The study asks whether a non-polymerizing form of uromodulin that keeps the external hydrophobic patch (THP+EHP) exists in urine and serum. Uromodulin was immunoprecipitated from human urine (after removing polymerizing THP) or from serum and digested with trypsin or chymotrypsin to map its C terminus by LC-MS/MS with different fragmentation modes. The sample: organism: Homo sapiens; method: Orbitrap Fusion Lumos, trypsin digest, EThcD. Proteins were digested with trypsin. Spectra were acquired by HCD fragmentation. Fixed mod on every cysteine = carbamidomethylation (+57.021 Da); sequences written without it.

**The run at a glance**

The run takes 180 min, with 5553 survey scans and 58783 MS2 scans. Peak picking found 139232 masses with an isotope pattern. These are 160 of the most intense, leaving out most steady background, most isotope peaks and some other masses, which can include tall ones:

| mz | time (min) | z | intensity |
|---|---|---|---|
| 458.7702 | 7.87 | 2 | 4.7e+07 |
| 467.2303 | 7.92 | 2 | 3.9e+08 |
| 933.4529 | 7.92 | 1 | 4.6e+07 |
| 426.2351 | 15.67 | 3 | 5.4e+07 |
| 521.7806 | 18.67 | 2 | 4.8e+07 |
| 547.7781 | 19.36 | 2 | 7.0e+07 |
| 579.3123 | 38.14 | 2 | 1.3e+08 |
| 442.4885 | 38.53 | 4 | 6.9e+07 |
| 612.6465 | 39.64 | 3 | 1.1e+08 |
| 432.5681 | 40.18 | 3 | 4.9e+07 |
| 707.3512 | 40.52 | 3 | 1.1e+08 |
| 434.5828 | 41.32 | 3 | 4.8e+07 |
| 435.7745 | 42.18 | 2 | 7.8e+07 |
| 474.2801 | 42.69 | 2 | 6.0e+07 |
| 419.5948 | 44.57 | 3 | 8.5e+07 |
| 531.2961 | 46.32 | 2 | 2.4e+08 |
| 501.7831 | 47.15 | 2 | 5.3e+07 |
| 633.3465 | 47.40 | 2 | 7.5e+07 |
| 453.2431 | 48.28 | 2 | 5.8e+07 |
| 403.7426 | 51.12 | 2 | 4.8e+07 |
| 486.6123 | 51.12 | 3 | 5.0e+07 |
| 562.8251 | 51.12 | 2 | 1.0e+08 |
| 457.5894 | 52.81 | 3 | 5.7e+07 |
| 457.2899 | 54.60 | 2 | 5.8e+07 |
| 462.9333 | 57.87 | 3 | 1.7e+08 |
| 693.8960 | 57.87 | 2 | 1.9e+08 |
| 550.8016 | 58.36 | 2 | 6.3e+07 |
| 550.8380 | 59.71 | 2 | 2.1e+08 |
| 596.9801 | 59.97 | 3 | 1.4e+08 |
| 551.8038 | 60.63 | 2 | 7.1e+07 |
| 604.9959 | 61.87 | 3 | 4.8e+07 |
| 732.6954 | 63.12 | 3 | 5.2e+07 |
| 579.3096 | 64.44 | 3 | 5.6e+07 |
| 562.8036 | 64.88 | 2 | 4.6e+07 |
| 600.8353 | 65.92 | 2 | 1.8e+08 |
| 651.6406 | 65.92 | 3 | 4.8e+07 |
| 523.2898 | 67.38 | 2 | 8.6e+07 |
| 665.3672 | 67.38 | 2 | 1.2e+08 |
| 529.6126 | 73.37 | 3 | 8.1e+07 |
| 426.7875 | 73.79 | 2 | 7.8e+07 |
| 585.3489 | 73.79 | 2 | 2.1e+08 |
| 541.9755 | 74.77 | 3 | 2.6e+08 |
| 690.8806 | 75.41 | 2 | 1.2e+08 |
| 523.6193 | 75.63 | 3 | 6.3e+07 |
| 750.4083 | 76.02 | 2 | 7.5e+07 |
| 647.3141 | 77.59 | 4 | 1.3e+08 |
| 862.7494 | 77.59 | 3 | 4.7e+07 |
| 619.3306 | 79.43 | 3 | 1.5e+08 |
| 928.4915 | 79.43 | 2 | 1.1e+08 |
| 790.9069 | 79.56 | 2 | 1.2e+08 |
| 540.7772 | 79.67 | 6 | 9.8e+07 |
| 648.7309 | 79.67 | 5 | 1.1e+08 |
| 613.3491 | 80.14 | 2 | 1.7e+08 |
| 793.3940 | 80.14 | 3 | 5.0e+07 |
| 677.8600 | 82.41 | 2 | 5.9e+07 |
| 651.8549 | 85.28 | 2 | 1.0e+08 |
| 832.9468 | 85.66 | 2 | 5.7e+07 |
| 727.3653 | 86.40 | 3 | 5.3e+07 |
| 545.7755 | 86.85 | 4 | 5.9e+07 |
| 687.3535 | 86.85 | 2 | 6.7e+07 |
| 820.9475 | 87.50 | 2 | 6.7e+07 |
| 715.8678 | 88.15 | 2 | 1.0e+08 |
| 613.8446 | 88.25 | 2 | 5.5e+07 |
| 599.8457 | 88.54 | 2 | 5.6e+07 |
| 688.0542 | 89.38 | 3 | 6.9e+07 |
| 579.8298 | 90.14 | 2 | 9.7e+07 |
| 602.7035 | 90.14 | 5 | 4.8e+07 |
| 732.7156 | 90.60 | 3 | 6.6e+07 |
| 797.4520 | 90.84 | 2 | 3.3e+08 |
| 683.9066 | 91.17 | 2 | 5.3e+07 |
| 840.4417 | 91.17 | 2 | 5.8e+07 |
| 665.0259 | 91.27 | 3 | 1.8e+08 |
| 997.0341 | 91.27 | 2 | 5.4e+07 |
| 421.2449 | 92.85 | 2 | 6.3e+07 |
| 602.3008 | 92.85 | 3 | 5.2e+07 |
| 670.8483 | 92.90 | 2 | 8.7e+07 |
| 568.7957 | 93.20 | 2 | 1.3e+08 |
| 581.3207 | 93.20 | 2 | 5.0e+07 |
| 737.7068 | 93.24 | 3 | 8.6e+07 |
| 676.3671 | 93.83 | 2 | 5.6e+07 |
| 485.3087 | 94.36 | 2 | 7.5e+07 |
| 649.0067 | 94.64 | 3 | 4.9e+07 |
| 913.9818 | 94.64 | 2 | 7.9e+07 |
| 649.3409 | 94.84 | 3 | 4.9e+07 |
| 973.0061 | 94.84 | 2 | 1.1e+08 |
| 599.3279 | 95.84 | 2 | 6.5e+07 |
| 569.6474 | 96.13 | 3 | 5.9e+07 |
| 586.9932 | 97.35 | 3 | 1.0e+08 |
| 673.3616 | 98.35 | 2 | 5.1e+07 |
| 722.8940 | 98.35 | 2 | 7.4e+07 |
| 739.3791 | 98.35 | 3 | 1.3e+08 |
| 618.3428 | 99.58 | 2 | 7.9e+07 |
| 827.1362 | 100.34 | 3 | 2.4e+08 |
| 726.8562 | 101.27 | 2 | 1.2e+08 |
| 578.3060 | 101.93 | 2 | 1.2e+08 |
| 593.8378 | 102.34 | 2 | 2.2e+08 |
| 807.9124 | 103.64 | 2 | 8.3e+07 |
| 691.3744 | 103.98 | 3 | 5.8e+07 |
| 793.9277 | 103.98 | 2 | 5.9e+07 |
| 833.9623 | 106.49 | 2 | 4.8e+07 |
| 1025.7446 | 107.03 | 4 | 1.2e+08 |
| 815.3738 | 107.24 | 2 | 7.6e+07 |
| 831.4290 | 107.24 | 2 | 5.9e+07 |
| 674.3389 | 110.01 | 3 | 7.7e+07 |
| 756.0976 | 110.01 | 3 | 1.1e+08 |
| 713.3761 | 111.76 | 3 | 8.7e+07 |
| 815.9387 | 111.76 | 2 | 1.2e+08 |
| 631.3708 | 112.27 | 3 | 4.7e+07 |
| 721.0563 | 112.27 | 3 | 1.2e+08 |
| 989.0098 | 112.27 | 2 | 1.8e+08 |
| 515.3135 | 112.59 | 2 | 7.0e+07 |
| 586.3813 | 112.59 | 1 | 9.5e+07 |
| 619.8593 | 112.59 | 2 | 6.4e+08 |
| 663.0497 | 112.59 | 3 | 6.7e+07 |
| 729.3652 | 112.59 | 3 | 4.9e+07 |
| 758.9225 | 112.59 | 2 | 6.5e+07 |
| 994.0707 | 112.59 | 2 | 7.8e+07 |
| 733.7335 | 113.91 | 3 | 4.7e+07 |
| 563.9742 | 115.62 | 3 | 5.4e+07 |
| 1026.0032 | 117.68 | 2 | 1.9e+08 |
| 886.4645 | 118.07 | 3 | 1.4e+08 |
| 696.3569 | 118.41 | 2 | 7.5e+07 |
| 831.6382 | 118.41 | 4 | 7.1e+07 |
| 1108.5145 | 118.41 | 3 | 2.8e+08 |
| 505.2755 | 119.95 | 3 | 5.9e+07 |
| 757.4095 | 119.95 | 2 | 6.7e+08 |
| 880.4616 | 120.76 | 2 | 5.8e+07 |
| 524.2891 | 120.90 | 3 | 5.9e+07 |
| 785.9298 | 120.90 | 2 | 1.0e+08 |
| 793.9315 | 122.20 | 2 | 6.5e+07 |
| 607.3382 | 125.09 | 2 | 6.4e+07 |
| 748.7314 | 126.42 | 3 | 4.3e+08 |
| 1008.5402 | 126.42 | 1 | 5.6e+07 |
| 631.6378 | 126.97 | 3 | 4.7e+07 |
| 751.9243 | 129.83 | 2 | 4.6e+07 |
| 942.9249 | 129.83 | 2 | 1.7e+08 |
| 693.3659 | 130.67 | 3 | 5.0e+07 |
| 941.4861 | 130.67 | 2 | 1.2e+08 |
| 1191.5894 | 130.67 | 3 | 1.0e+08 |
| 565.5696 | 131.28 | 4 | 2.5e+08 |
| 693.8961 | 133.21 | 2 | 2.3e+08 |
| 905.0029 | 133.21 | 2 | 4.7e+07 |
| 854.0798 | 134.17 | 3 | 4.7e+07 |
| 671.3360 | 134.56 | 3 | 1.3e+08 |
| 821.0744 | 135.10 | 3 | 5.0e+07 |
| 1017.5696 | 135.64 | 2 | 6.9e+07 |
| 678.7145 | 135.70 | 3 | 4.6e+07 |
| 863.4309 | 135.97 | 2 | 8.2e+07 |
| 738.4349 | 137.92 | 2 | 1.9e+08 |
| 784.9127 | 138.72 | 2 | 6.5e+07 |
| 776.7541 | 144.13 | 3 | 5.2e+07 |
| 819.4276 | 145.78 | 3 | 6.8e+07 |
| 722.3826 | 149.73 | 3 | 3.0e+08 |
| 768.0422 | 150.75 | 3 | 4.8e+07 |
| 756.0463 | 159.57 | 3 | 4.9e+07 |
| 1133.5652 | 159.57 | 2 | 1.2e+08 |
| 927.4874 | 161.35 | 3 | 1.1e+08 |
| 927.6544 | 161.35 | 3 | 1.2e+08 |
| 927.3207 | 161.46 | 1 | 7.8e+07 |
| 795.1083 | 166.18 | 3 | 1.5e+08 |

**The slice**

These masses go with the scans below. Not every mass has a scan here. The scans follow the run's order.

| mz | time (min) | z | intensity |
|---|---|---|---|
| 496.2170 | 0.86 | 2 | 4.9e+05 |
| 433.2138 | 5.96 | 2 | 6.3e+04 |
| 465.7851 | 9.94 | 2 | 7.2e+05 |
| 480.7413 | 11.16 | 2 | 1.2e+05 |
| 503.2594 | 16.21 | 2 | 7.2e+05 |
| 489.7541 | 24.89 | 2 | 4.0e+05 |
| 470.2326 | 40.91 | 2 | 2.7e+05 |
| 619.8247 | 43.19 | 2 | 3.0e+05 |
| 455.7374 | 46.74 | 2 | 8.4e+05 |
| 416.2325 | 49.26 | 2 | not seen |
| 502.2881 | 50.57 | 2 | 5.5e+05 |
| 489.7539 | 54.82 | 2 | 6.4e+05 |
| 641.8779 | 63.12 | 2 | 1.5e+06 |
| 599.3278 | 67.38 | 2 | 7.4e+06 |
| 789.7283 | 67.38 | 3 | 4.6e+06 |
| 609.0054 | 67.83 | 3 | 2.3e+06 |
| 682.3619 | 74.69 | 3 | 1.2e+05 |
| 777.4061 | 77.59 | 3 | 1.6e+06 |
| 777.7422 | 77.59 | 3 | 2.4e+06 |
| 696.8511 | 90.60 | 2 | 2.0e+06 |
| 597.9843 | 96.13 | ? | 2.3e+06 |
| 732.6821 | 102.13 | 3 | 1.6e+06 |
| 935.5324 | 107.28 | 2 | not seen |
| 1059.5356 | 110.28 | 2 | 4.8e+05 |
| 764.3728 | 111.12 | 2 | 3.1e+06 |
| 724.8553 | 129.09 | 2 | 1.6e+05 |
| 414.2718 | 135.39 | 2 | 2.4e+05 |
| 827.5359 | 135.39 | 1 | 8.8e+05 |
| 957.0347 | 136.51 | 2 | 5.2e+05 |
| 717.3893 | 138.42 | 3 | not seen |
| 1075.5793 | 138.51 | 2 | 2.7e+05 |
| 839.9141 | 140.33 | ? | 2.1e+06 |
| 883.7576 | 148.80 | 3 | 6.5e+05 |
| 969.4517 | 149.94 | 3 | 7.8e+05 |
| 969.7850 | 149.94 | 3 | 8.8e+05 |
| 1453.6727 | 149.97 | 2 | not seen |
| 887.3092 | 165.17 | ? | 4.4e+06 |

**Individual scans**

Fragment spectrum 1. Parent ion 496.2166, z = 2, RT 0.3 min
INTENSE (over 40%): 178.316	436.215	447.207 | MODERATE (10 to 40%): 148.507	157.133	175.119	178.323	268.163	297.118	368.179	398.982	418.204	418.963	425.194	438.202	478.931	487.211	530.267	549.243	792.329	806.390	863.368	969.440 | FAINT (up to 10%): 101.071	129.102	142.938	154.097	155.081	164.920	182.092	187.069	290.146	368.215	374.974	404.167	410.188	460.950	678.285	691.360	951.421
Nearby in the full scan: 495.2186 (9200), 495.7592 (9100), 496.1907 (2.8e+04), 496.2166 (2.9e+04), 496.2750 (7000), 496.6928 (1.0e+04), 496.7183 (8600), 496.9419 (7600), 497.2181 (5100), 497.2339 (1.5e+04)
Annotated peaks: 175.119 y1, 290.146 y2, 418.204 y3, 549.243 y4, 678.285 y5, 792.329 y6, 863.368 y7, 182.092 b2-H2O, 297.118 b3-NH3, 101.071 a1, 487.211 prec-H2O++
Hits:
  QANEMQDR, 0.99

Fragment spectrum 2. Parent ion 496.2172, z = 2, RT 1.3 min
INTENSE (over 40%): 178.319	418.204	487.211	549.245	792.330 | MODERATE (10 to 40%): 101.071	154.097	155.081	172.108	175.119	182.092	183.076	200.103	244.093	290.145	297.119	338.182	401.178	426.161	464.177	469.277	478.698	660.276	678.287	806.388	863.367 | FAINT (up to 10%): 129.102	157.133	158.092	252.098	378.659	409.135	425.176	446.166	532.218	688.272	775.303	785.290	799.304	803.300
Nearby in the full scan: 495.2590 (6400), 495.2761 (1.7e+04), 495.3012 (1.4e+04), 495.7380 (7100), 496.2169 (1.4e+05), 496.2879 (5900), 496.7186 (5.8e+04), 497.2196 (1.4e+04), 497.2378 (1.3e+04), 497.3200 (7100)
Same precursor as scan 1. Shared peaks include that scan's y1, y2, y3, y4, y5, y6 and y7.
Annotated peaks: 175.119 y1, 290.145 y2, 418.204 y3, 549.245 y4, 678.287 y5, 792.330 y6, 863.367 y7, 200.103 b2, 158.092 y1-NH3, 401.178 y3-NH3, 532.218 y4-NH3, 660.276 y5-H2O, 775.303 y6-NH3, 182.092 b2-H2O, 183.076 b2-NH3, 297.119 b3-NH3, 425.176 b4-H2O, 426.161 b4-NH3, 799.304 b7-H2O, 101.071 a1, 172.108 a2, 487.211 prec-H2O++, 244.093 internal-NE, 446.166 internal-ANEM
Hits:
  QANEMQDR, 0.99

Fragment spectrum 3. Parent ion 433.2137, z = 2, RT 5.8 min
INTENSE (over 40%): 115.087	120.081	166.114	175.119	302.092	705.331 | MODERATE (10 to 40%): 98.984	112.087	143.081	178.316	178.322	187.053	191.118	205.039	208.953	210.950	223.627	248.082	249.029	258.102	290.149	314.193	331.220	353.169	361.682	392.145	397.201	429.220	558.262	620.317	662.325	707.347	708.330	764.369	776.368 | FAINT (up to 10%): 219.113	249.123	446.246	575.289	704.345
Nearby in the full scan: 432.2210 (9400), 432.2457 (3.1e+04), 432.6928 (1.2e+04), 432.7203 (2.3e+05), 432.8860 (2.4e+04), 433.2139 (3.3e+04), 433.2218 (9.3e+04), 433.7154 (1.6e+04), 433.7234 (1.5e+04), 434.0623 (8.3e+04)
Annotated peaks: 175.119 y1, 620.317 y5, 707.347 y6, 764.369 y7, 112.087 R-NH3 immonium
Hits:
  TGSSQVMR, 0.90

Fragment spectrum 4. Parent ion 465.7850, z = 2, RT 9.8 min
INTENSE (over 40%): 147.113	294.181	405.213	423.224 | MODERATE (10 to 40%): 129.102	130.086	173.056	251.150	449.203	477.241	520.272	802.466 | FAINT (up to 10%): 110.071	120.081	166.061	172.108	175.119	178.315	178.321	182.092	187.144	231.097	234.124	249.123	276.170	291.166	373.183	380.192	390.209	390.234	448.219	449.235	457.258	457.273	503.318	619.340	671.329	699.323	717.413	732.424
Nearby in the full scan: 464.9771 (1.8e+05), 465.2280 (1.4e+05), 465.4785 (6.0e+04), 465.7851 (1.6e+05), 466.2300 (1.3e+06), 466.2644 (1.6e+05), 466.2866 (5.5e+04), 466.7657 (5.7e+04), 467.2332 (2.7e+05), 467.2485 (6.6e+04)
Annotated peaks: 147.113 y1, 291.166 y3, 390.234 y4, 503.318 y5, 802.466 y8, 129.102 y1-H2O, 130.086 y1-NH3, 457.273 prec-NH3++
Hits:
  KGEILVGSK, 0.90
Apparently also in the isolation window: QALVASTNK (2+, m/z 466.26): 449.235 y4, 520.272 y5, 619.340 y6, 732.424 y7

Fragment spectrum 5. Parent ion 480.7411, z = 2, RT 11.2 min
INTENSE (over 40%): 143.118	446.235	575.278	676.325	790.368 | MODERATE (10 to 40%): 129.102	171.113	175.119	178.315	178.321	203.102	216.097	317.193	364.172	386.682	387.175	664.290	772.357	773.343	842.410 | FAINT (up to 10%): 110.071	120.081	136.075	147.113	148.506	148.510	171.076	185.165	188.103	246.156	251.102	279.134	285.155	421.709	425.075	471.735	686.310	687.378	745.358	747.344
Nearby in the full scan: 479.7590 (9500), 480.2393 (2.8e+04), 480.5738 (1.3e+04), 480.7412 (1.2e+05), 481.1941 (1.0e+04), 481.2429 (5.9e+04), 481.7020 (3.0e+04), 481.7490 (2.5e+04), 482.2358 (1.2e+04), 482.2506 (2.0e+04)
Annotated peaks: 175.119 y1, 246.156 y2, 317.193 y3, 446.235 y4, 575.278 y5, 676.325 y6, 790.368 y7, 171.113 b2, 285.155 b3, 279.134 y5-H2O++, 772.357 y7-H2O, 773.343 y7-NH3, 386.682 y7-H2O++, 387.175 y7-NH3++, 143.118 a2, 471.735 prec-H2O++, 188.103 internal-NT-CO, 216.097 internal-NT
Hits:
  GLNTEEAAR, 0.99

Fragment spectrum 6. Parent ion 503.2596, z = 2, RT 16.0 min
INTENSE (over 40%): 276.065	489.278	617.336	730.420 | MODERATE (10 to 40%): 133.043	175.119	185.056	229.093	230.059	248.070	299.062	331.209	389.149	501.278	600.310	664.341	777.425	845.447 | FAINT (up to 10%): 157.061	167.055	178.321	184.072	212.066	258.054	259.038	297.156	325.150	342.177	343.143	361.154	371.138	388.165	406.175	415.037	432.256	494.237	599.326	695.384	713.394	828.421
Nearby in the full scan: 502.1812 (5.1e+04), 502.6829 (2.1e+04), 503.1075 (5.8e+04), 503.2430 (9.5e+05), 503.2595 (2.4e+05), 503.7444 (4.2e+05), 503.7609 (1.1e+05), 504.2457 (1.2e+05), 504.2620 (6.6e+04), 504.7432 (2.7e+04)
Annotated peaks: 175.119 y1, 501.278 y4, 664.341 y5, 777.425 y6, 229.093 b2, 342.177 b3, 212.066 b2-NH3, 325.150 b3-NH3
Hits:
  NNIYPQTR, 0.99
Apparently also in the isolation window: CDLQGTGVR (2+, m/z 503.24): 276.065 b2, 331.209 y3, 389.149 b3, 432.256 y4, 489.278 y5, 617.336 y6, 730.420 y7, 845.447 y8

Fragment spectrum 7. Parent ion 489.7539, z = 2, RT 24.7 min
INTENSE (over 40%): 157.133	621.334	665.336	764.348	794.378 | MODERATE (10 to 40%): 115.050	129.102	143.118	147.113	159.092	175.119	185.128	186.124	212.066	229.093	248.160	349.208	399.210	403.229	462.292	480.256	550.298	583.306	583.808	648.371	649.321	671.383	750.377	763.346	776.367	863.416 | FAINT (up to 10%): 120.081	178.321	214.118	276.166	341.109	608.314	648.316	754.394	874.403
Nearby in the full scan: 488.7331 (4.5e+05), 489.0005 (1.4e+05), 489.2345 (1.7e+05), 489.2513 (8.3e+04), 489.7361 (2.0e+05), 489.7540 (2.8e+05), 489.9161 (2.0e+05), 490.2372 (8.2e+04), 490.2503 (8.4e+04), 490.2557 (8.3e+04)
Annotated peaks: 175.119 y1, 276.166 y2, 480.256 y4, 608.314 y5, 665.336 y6, 794.378 y7, 185.128 b2, 648.316 y6-NH3, 776.367 y7-H2O, 157.133 a2, 120.081 F immonium
Hits:
  ALEGQGFTR, 0.99
Apparently also in the isolation window: NNEAFIDR (2+, m/z 489.74): 229.093 b2, 403.229 y3, 550.298 y4, 621.334 y5, 750.377 y6

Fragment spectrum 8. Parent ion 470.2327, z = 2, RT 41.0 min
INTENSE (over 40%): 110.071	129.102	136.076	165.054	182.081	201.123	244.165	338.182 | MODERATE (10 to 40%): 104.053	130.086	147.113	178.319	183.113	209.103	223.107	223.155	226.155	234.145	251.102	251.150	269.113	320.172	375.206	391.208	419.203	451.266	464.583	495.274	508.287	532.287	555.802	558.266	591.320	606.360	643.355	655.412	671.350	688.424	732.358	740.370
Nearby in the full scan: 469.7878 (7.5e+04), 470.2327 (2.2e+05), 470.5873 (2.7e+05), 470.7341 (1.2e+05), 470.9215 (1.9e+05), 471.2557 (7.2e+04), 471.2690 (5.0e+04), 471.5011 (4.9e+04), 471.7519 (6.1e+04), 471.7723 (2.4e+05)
Annotated peaks: 182.081 y1, 269.113 y2, 201.123 b2, 338.182 b3, 451.266 b4, 508.287 b5, 671.350 b6, 251.102 y2-H2O, 183.113 b2-H2O, 320.172 b3-H2O, 740.370 b7-H2O, 643.355 a6, 223.155 internal-HL-CO, 251.150 internal-HL, 110.071 H immonium, 136.076 Y immonium
Hits:
  ISHLGYSY, 0.99

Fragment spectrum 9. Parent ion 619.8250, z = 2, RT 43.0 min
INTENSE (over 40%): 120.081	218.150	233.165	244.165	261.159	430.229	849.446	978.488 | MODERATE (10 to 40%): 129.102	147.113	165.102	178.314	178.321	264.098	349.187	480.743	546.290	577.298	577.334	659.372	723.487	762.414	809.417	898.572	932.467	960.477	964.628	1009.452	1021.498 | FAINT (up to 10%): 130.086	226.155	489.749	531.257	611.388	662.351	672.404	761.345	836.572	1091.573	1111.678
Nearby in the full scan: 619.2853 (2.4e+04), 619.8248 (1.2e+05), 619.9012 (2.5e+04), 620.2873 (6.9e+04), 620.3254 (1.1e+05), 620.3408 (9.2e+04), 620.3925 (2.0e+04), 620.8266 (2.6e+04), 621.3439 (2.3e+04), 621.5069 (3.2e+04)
Annotated peaks: 147.113 y1, 218.150 y2, 430.229 y4, 577.298 y5, 762.414 y7, 849.446 y8, 978.488 y9, 489.749 y9++, 1091.573 y10, 546.290 y10++, 261.159 b2, 662.351 b6, 809.417 b7, 1021.498 b9, 129.102 y1-H2O, 130.086 y1-NH3, 960.477 y9-H2O, 480.743 y9-H2O++, 233.165 a2, 120.081 F immonium
Hits:
  FLESGKFPDAK, 0.99

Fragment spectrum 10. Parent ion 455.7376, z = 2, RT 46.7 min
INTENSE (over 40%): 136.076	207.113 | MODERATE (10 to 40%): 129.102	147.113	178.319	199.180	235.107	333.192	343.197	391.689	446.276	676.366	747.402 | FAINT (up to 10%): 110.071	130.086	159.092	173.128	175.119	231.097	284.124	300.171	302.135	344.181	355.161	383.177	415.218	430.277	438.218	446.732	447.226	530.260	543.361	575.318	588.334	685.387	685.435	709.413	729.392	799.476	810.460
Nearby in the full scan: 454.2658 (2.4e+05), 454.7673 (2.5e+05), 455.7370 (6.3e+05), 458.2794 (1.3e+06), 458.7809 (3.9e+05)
Annotated peaks: 147.113 y1, 333.192 y2, 446.276 y3, 575.318 y4, 676.366 y5, 747.402 y6, 235.107 b2, 129.102 y1-H2O, 130.086 y1-NH3, 729.392 y6-H2O, 207.113 a2, 446.732 prec-H2O++, 447.226 prec-NH3++, 231.097 internal-TE, 284.124 internal-ATE-H2O, 300.171 internal-IW, 302.135 internal-ATE, 344.181 internal-TEI, 415.218 internal-ATEI, 530.260 internal-TEIW, 136.076 Y immonium, 159.092 W immonium
Hits:
  YATEIWK, 0.99

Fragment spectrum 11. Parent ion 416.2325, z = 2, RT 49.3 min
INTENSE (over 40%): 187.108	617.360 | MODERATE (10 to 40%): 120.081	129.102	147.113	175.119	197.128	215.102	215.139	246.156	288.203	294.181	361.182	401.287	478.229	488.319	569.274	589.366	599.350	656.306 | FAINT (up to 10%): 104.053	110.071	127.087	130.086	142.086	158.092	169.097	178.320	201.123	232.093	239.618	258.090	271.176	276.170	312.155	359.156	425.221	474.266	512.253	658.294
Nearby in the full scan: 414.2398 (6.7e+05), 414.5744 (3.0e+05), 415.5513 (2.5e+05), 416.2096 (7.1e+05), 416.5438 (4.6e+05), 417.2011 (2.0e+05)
Annotated peaks: 175.119 y1, 288.203 y2, 401.287 y3, 488.319 y4, 617.360 y5, 215.102 b2, 158.092 y1-NH3, 271.176 y2-NH3, 599.350 y5-H2O, 187.108 a2, 201.123 internal-SI
Hits:
  DVESIIR, 0.95
Apparently also in the isolation window: FKSDISGSMFK (3+, m/z 416.21): 147.113 y1, 276.170 b2, 294.181 y2, 425.221 y3, 478.229 b4, 512.253 y4, 569.274 y5, 656.306 y6

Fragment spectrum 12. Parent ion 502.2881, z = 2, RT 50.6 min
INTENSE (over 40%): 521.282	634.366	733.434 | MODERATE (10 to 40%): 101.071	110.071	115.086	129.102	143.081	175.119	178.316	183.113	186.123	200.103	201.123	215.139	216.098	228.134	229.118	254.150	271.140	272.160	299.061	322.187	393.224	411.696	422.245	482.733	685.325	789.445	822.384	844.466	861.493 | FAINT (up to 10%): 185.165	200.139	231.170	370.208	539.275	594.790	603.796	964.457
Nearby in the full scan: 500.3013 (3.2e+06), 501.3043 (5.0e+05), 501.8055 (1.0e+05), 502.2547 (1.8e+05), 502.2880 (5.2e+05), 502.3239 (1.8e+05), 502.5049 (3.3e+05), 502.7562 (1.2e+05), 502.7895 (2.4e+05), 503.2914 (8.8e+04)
Annotated peaks: 175.119 y1, 322.187 y2, 393.224 y3, 521.282 y4, 634.366 y5, 733.434 y6, 861.493 y7, 143.081 b2, 271.140 b3, 370.208 b4, 844.466 y7-NH3, 115.086 a2, 200.103 internal-AQ, 200.139 internal-QV-CO, 228.134 internal-QV, 101.071 Q immonium
Hits:
  AAQVLQAFR, 0.99

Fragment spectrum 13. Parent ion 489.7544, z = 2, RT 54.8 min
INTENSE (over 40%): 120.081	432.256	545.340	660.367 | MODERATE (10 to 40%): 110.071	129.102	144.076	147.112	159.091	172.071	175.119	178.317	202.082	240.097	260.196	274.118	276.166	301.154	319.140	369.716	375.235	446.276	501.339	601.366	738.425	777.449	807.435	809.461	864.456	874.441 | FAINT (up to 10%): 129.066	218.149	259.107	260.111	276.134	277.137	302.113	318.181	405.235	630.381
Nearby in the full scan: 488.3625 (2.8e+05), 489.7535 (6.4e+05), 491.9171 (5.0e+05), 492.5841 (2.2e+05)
Annotated peaks: 175.119 y1, 276.166 y2, 375.235 y3, 432.256 y4, 545.340 y5, 660.367 y6, 807.435 y7, 864.456 y8, 172.071 b2, 319.140 b3, 302.113 b3-NH3, 144.076 a2, 120.081 F immonium
Hits:
  NGFDLGVTR, 0.99

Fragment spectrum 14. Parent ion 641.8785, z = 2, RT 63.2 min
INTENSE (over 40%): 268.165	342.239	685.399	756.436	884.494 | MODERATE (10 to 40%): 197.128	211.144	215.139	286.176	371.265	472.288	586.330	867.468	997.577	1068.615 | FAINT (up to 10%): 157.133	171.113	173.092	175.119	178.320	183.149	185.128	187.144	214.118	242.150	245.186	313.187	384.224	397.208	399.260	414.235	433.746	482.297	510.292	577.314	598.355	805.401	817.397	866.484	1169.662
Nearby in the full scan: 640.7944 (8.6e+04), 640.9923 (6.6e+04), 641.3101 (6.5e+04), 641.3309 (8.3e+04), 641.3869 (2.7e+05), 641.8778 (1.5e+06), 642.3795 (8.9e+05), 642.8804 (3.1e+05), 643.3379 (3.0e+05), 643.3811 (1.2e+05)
Annotated peaks: 175.119 y1, 472.288 y4, 586.330 y5, 685.399 y6, 756.436 y7, 884.494 y8, 997.577 y9, 1068.615 y10, 1169.662 y11, 215.139 b2, 286.176 b3, 399.260 b4, 598.355 b6, 866.484 y8-H2O, 867.468 y8-NH3, 433.746 y8-H2O++, 197.128 b2-H2O, 268.165 b3-H2O, 510.292 b5-NH3, 187.144 a2, 371.265 a4, 157.133 internal-AL-CO, 171.113 internal-AV, 173.092 internal-TA, 185.128 internal-AL, 214.118 internal-VN, 242.150 internal-LQ, 313.187 internal-ALQ, 384.224 internal-ALQA, 414.235 internal-TALQ
Hits:
  LTALQAVNPTVR, 0.99

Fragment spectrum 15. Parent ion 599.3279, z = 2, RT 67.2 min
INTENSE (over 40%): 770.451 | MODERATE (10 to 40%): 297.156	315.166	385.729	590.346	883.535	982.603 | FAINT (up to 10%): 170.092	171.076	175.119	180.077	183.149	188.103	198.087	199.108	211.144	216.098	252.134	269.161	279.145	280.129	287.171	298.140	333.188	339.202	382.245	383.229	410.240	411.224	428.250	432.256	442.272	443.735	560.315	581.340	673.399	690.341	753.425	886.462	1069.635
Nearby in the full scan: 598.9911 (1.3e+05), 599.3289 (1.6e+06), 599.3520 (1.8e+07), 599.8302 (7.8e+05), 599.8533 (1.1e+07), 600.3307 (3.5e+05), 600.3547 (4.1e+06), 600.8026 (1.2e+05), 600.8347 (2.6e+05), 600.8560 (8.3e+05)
Annotated peaks: 175.119 y1, 690.341 y6, 886.462 y8, 443.735 y8++, 199.108 b2, 280.129 y5-H2O++
Hits:
  TPIPVLTDADR, 0.90
Apparently also in the isolation window: QSVLPLQVSAR (2+, m/z 599.35): 216.098 b2, 315.166 b3, 333.188 y3, 428.250 b4, 432.256 y4, 560.315 y5, 673.399 y6, 770.451 y7, 883.535 y8, 982.603 y9, 1069.635 y10

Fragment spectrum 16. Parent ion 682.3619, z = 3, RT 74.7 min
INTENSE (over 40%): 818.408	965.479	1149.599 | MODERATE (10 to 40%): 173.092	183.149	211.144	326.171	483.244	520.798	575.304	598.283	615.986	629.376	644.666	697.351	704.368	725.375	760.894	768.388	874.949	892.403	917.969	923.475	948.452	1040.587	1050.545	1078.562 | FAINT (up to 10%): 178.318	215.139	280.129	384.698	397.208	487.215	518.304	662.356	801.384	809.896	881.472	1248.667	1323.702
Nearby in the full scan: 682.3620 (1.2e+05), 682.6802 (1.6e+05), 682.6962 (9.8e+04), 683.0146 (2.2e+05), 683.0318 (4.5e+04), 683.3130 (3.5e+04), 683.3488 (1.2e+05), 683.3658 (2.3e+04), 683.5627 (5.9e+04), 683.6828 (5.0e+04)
Annotated peaks: 629.376 y5, 1040.587 y9, 520.798 y9++, 1323.702 y12, 662.356 y12++, 917.969 y17++, 644.666 y18+++, 211.144 b2, 183.149 a2
Hits:
  LPPSEPTPADPDAKPFPLR, 0.60
  anything else, 0.40

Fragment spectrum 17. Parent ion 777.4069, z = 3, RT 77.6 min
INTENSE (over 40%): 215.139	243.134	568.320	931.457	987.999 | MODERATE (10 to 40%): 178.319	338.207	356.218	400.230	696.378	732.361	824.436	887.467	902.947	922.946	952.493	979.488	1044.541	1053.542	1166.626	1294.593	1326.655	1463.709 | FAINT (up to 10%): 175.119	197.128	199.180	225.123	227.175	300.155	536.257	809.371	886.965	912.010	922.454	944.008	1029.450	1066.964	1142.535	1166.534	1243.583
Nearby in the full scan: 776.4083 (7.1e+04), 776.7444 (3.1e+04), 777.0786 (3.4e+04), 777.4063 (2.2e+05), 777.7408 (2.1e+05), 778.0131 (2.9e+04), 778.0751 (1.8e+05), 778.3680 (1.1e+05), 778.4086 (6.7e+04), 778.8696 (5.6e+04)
Annotated peaks: 175.119 y1, 400.230 y3, 568.320 y5, 696.378 y6, 824.436 y7, 952.493 y8, 1053.542 y9, 1166.626 y10, 1326.655 y11, 1463.709 y12, 732.361 y12++, 902.947 y16++, 931.457 y17++, 987.999 y18++, 1044.541 y19++, 243.134 b2, 356.218 b3, 922.454 y17-H2O++, 922.946 y17-NH3++, 979.488 y18-NH3++, 225.123 b2-H2O, 338.207 b3-H2O, 215.139 a2, 199.180 internal-LL-CO, 227.175 internal-LL
Hits:
  ELLLGGGNIHCLTQQQPAPQR, 0.99
Apparently also in the isolation window: NPTTLEEFYAAGDK (2+, m/z 778.37): 1029.450 y9, 1142.535 y10, 1166.534 b10, 1243.583 y11, 1294.593 b12

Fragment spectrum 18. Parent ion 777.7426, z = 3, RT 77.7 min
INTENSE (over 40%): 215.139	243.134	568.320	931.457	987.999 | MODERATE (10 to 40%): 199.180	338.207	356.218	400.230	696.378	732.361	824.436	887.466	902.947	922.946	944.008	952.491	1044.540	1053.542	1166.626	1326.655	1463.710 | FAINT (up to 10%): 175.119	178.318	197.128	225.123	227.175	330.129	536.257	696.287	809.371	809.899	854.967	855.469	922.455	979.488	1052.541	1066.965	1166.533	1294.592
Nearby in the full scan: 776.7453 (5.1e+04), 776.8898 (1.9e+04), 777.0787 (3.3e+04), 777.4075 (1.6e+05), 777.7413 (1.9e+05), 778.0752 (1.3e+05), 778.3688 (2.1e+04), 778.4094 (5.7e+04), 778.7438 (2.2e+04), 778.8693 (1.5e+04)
Annotated peaks: 175.119 y1, 400.230 y3, 568.320 y5, 696.378 y6, 824.436 y7, 952.491 y8, 1053.542 y9, 1166.626 y10, 1326.655 y11, 1463.710 y12, 732.361 y12++, 902.947 y16++, 931.457 y17++, 987.999 y18++, 1044.540 y19++, 243.134 b2, 356.218 b3, 922.455 y17-H2O++, 922.946 y17-NH3++, 979.488 y18-NH3++, 225.123 b2-H2O, 338.207 b3-H2O, 215.139 a2, 199.180 internal-LL-CO, 227.175 internal-LL
Hits:
  ELLLGGGNIHCLTQQQPAPQR isolated at M+1, 0.99

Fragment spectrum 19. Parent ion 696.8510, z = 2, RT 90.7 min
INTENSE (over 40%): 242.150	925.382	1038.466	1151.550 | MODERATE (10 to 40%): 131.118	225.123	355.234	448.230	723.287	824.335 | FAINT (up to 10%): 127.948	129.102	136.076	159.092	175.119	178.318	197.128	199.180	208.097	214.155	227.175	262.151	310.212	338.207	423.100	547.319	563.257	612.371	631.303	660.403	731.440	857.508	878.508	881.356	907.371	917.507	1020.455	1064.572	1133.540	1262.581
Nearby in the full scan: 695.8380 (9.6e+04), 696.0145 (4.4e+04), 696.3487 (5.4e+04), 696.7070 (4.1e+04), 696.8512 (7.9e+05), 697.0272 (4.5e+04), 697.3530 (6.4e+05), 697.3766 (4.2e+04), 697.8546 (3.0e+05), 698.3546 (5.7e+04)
Annotated peaks: 175.119 y1, 262.151 y2, 448.230 y3, 563.257 y4, 723.287 y5, 824.335 y6, 925.382 y7, 1038.466 y8, 1151.550 y9, 242.150 b2, 355.234 b3, 907.371 y7-H2O, 1020.455 y8-H2O, 1133.540 y9-H2O, 1262.581 y10-NH3, 631.303 y10-H2O++, 225.123 b2-NH3, 338.207 b3-NH3, 214.155 a2, 199.180 internal-LL-CO, 227.175 internal-LL, 159.092 W immonium
Hits:
  LQLLTTCDWSR, 0.99

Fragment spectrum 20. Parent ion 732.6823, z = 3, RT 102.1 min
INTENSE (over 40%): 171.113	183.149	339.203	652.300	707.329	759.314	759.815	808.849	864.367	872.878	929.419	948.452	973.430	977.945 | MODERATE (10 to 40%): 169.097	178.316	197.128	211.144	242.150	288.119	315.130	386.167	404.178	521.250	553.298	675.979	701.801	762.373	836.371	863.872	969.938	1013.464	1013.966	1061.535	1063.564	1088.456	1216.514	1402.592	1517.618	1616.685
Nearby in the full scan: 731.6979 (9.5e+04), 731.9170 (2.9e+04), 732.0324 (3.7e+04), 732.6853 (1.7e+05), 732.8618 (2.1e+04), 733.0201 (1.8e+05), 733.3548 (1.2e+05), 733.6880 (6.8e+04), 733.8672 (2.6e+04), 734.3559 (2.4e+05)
Annotated peaks: 521.250 y4, 707.329 y5, 836.371 y6, 973.430 y7, 1088.456 y8, 1216.514 y9, 1402.592 y10, 701.801 y10++, 1517.618 y11, 759.314 y11++, 1616.685 y12, 808.849 y12++, 872.878 y13++, 929.419 y14++, 977.945 y15++, 652.300 y15+++, 1013.464 y16++, 675.979 y16+++, 171.113 b2, 242.150 b3, 339.203 b4, 863.872 y13-H2O++, 864.367 y13-NH3++, 169.097 internal-AP, 183.149 internal-PL-CO, 211.144 internal-PL, 553.298 internal-PLQVD, 759.815 y11++ 13C, 1013.966 y16++ 13C
Hits:
  VAAPLQVDWQDHEWMQSR, 0.75
  VAAPLQVDWQDHEWM[Oxidation]QAR, 0.25

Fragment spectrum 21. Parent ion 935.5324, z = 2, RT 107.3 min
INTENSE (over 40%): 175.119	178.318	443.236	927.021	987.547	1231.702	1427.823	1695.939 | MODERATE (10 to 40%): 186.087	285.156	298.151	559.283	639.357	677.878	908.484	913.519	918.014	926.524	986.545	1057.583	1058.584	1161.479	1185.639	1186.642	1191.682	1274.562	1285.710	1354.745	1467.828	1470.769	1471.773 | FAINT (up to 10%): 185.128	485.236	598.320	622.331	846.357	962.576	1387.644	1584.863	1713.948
Annotated peaks: 175.119 y1, 908.484 y7, 1231.702 y10, 1427.823 y12, 443.236 b5, 639.357 b7, 962.576 b10, 1191.682 b12, 1354.745 b13, 677.878 b13++, 1467.828 b14, 1695.939 b16, 622.331 b7-NH3, 926.524 prec-H2O++, 927.021 prec-NH3++
Hits:
  GATGRPVPLLTQYLLDR, 0.90

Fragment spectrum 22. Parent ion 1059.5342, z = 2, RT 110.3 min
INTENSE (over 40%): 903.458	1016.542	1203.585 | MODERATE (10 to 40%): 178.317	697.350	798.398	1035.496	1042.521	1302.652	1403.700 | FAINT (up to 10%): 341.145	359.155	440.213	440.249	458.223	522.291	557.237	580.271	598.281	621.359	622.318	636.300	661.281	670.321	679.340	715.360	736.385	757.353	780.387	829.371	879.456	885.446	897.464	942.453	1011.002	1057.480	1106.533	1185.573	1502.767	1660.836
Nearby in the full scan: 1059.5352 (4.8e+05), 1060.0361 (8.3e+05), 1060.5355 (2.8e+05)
Annotated peaks: 522.291 y4, 621.359 y5, 736.385 y6, 1035.496 y9, 1106.533 y10, 1203.585 y11, 1302.652 y12, 1403.700 y13, 1502.767 y14, 1660.836 y16, 359.155 b4, 458.223 b5, 715.360 b8, 1185.573 y11-H2O, 341.145 b4-H2O, 440.213 b5-H2O, 598.281 b7-H2O, 697.350 b8-H2O, 798.398 b9-H2O, 897.464 b10-H2O, 661.281 internal-PSDDVF
Hits:
  AGETVGTVTVPAPSDDVFIDK, 0.99

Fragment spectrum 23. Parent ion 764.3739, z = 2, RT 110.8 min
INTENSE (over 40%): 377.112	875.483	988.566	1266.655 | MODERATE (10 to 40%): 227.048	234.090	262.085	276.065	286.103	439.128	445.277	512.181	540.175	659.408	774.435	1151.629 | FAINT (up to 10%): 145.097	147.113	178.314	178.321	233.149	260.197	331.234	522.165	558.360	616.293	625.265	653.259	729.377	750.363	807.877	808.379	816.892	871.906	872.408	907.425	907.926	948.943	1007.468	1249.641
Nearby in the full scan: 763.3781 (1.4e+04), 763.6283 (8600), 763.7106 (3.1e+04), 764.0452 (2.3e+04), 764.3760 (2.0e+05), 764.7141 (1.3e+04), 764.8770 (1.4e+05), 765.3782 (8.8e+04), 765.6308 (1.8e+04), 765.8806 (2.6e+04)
Annotated peaks: 147.113 y1, 260.197 y2, 331.234 y3, 445.277 y4, 558.360 y5, 659.408 y6, 774.435 y7, 875.483 y8, 988.566 y9, 1151.629 y10, 1266.655 y11, 262.085 b2, 377.112 b3, 540.175 b4, 653.259 b5, 1249.641 y11-NH3, 522.165 b4-H2O, 234.090 a2, 512.181 a4, 625.265 a5, 276.065 internal-CD, 439.128 internal-CDY
Hits:
  TCDYITDTINALK, 0.99

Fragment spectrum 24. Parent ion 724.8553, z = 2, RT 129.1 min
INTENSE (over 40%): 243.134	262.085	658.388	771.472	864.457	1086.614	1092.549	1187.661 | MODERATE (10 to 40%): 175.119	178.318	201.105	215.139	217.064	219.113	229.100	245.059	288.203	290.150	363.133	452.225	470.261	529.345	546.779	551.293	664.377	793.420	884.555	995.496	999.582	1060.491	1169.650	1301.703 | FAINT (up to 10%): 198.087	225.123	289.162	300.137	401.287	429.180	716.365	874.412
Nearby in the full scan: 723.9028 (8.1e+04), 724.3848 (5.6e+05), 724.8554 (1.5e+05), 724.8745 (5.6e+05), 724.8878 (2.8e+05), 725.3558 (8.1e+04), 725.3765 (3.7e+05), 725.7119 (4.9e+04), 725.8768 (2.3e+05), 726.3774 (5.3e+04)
Annotated peaks: 470.261 y4, 874.412 y7, 1060.491 y8, 219.113 b2, 290.150 b3
Hits:
  AFAVWMSWPEPK, 0.90
Apparently also in the isolation window: M[Oxidation]NTSDLLEQLLR (2+, m/z 724.88): 175.119 y1, 262.085 b2, 288.203 y2, 363.133 b3, 401.287 y3, 529.345 y4, 658.388 y5, 771.472 y6, 884.555 y7, 999.582 y8, 1086.614 y9, 1187.661 y10, 1301.703 y11

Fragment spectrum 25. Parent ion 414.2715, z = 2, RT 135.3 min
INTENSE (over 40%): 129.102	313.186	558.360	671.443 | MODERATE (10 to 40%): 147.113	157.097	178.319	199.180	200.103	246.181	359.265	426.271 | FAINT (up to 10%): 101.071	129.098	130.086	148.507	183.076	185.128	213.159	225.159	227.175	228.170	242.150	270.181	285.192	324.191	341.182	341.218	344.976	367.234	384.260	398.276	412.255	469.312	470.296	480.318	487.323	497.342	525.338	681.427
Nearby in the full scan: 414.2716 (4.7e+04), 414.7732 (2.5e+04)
Annotated peaks: 147.113 y1, 246.181 y2, 359.265 y3, 487.323 y4, 558.360 y5, 671.443 y6, 157.097 b1, 270.181 b2, 341.218 b3, 681.427 b6, 130.086 y1-NH3, 228.170 y2-H2O, 469.312 y4-H2O, 470.296 y4-NH3, 129.102 a1, 185.128 internal-LA, 200.103 internal-AQ, 213.159 internal-LV, 242.150 internal-QL, 313.186 internal-LAQ, 412.255 internal-AQLV, 426.271 internal-LAQL, 101.071 Q immonium
Hits:
  [Carbamyl]-ILAQLVK, 0.90

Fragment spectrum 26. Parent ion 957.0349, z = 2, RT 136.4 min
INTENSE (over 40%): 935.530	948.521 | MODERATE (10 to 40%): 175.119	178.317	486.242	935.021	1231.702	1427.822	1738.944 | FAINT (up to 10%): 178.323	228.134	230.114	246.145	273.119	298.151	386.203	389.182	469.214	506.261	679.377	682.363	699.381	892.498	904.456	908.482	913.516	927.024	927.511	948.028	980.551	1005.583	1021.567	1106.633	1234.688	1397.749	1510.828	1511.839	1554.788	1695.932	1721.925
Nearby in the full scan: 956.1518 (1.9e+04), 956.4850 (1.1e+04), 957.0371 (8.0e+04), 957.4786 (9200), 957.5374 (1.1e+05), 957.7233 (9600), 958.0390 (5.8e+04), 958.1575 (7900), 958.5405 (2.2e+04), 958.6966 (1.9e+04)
Annotated peaks: 175.119 y1, 679.377 y5, 908.482 y7, 1021.567 y8, 1231.702 y10, 1427.822 y12, 273.119 b3, 486.242 b5, 682.363 b7, 892.498 b9, 1005.583 b10, 1106.633 b11, 1234.688 b12, 1397.749 b13, 699.381 b13++, 1510.828 b14, 1738.944 b16, 386.203 y3-NH3, 469.214 b5-NH3, 1721.925 b16-NH3, 948.028 prec-H2O++, 948.521 prec-NH3++, 230.114 internal-TQ, 506.261 internal-LTQY, 1511.839 b14 13C
Hits:
  [Carbamyl]-GATGRPVPLLTQYLLDR, 0.45
  anything else, 0.55

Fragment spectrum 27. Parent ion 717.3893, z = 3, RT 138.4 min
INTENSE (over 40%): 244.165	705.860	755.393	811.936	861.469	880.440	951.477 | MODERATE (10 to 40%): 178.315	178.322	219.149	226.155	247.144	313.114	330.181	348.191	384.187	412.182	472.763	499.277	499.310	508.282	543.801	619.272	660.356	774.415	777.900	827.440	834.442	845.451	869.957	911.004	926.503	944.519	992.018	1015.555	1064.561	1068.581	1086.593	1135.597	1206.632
Annotated peaks: 244.165 y2, 660.356 y6, 880.440 y8, 951.477 y9, 1064.561 y10, 1135.597 y11, 1206.632 y12, 247.144 b2, 348.191 b3, 774.415 b8, 845.451 b9, 944.519 b10, 1015.555 b11, 1086.593 b12, 226.155 y2-H2O, 330.181 b3-H2O, 827.440 b9-H2O, 926.503 b10-H2O, 1068.581 b12-H2O, 219.149 a2
Hits:
  VFTIGGAQAVAALAYGTESVPK, 0.99

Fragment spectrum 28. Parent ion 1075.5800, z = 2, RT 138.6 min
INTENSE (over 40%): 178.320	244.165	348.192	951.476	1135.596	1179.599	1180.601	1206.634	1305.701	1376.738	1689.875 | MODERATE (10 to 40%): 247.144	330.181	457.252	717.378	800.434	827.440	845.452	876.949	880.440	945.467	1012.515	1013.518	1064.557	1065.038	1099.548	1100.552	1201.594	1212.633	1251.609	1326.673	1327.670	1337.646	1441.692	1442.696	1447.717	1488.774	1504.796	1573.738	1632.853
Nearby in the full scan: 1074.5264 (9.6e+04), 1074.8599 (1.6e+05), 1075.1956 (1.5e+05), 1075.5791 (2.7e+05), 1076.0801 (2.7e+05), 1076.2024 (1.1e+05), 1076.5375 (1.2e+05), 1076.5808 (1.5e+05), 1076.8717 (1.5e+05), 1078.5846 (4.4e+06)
Same neutral mass as scan 27, at another charge and at about the same time. Shared peaks include scan 27's b3, b9, y2, y8, y9, y10, y11 and y12.
Annotated peaks: 244.165 y2, 717.378 y7, 880.440 y8, 951.476 y9, 1064.557 y10, 1135.596 y11, 1206.634 y12, 1305.701 y13, 1376.738 y14, 1504.796 y15, 1632.853 y17, 1689.875 y18, 247.144 b2, 348.192 b3, 845.452 b9, 330.181 b3-H2O, 827.440 b9-H2O
Hits:
  VFTIGGAQAVAALAYGTESVPK, 0.99

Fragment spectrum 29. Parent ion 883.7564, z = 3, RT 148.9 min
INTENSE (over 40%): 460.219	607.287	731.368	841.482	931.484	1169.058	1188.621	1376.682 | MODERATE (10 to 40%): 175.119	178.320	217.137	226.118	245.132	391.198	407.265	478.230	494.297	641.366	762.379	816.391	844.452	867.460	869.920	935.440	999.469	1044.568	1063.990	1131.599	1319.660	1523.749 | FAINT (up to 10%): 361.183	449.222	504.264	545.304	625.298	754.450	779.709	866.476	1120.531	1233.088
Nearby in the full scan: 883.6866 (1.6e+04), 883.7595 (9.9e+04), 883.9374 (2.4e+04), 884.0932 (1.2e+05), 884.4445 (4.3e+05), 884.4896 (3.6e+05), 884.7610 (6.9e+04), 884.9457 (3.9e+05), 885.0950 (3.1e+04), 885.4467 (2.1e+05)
Annotated peaks: 175.119 y1, 869.920 y15++, 935.440 y16++, 999.469 y17++, 1063.990 y18++, 1120.531 y19++, 1169.058 y20++, 779.709 y20+++, 1233.088 y21++, 762.379 b7-H2O, 226.118 internal-PAG
Hits:
  SPQPLEQMLENMFVGRPAGNYDR, 0.90

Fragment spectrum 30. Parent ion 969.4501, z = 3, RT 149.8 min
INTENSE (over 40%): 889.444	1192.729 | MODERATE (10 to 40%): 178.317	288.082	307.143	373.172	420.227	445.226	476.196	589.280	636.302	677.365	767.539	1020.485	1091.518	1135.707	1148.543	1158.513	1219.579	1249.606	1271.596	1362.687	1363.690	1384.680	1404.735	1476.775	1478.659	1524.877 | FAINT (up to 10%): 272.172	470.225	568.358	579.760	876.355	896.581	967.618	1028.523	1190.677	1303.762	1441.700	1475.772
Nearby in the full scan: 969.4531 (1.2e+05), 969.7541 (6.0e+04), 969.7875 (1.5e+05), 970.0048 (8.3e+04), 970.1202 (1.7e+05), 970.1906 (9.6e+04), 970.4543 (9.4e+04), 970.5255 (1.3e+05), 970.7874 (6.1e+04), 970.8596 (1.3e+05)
Annotated peaks: 307.143 y2, 420.227 y3, 677.365 y6, 889.444 y8, 445.226 y8++, 1020.485 y9, 1091.518 y10, 1148.543 y11, 1219.579 y12, 1478.659 y15, 288.082 b3, 876.355 b8, 373.172 internal-DTGV, 470.225 internal-PDTGV, 476.196 internal-PCFA, 589.280 internal-PCFAL
Hits:
  GDDIPCFALTGPLAGSDAGAMPDTGVICK, 0.90
Apparently also in the isolation window: GGSNSGLRDDAQLIGFQGPAAEPIAILLK (3+, m/z 970.19): 767.539 y7, 896.581 y8, 967.618 y9, 1135.707 y11, 1158.513 b12, 1192.729 y12, 1271.596 b13, 1384.680 b14, 1441.700 b15, 1524.877 y15

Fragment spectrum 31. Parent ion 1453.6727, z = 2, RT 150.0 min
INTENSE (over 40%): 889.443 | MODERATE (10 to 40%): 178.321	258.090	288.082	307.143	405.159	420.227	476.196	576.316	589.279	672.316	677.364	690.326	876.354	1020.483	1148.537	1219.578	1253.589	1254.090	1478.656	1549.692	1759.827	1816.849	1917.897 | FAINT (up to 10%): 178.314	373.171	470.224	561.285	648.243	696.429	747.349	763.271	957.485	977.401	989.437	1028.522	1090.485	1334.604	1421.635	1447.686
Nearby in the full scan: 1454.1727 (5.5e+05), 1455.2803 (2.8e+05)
Same neutral mass as scan 30, at another charge and at about the same time. Shared peaks include that scan's y2, y3, y6, y8, y9, y11, y12 and y15.
Annotated peaks: 307.143 y2, 420.227 y3, 576.316 y5, 677.364 y6, 889.443 y8, 1020.483 y9, 1148.537 y11, 1219.578 y12, 1334.604 y13, 1421.635 y14, 1478.656 y15, 1549.692 y16, 1759.827 y18, 1816.849 y19, 1917.897 y20, 1253.589 y25++, 288.082 b3, 876.354 b8, 989.437 b9, 1090.485 b10, 258.090 internal-PC, 373.171 internal-DTGV, 405.159 internal-PCF, 470.224 internal-PDTGV, 476.196 internal-PCFA, 589.279 internal-PCFAL, 690.326 internal-PCFALT, 1254.090 y25++ 13C
Hits:
  GDDIPCFALTGPLAGSDAGAMPDTGVICK, 0.99

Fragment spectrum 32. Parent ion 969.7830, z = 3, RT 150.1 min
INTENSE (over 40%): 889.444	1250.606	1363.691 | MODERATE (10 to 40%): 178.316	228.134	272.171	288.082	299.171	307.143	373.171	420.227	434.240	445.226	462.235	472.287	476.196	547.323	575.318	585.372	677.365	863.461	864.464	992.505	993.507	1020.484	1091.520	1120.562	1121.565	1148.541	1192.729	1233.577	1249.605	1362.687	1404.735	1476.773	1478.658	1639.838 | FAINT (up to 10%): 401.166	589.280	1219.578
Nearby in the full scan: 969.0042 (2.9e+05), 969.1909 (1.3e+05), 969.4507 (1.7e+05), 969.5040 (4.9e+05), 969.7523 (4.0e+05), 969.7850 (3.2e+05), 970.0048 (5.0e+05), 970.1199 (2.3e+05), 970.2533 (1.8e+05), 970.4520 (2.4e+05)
Annotated peaks: 307.143 y2, 420.227 y3, 677.365 y6, 889.444 y8, 445.226 y8++, 1020.484 y9, 1091.520 y10, 1148.541 y11, 1219.578 y12, 1478.658 y15, 288.082 b3, 401.166 b4, 373.171 a4, 476.196 internal-PCFA, 589.280 internal-PCFAL
Hits:
  GDDIPCFALTGPLAGSDAGAMPDTGVICK isolated at M+1, 0.90

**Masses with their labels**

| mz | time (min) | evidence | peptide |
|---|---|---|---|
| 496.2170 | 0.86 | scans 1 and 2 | QANEMQDR |
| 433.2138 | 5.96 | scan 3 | TGSSQVMR |
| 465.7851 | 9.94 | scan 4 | KGEILVGSK |
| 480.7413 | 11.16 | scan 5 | GLNTEEAAR |
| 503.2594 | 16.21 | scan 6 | NNIYPQTR |
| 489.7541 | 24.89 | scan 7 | ALEGQGFTR |
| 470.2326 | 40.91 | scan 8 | ISHLGYSY |
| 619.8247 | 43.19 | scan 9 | FLESGKFPDAK |
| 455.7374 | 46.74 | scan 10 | YATEIWK |
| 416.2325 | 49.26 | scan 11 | DVESIIR |
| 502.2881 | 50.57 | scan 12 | AAQVLQAFR |
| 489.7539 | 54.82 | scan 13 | NGFDLGVTR |
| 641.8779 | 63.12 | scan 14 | LTALQAVNPTVR |
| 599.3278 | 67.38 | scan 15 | TPIPVLTDADR |
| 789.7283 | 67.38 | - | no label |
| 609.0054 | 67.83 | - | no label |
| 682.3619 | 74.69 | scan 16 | LPPSEPTPADPDAKPFPLR (uncertain) |
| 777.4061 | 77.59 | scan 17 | ELLLGGGNIHCLTQQQPAPQR |
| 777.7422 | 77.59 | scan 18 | ELLLGGGNIHCLTQQQPAPQR isolated at M+1 |
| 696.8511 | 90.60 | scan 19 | LQLLTTCDWSR |
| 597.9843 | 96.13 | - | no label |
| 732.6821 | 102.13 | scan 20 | VAAPLQVDWQDHEWMQSR (uncertain) |
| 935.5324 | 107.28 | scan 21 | GATGRPVPLLTQYLLDR |
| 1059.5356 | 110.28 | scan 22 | AGETVGTVTVPAPSDDVFIDK |
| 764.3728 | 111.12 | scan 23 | TCDYITDTINALK |
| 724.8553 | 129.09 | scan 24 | AFAVWMSWPEPK |
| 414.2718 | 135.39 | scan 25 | [Carbamyl]-ILAQLVK |
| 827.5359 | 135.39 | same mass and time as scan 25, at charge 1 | [Carbamyl]-ILAQLVK |
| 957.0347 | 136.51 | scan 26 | [Carbamyl]-GATGRPVPLLTQYLLDR (only a guess) |
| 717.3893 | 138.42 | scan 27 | VFTIGGAQAVAALAYGTESVPK |
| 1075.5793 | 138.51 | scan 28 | VFTIGGAQAVAALAYGTESVPK |
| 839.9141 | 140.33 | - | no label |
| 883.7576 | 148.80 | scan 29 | SPQPLEQMLENMFVGRPAGNYDR |
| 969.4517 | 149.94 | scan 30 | GDDIPCFALTGPLAGSDAGAMPDTGVICK |
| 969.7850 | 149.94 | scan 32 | GDDIPCFALTGPLAGSDAGAMPDTGVICK isolated at M+1 |
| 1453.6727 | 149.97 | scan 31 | GDDIPCFALTGPLAGSDAGAMPDTGVICK |
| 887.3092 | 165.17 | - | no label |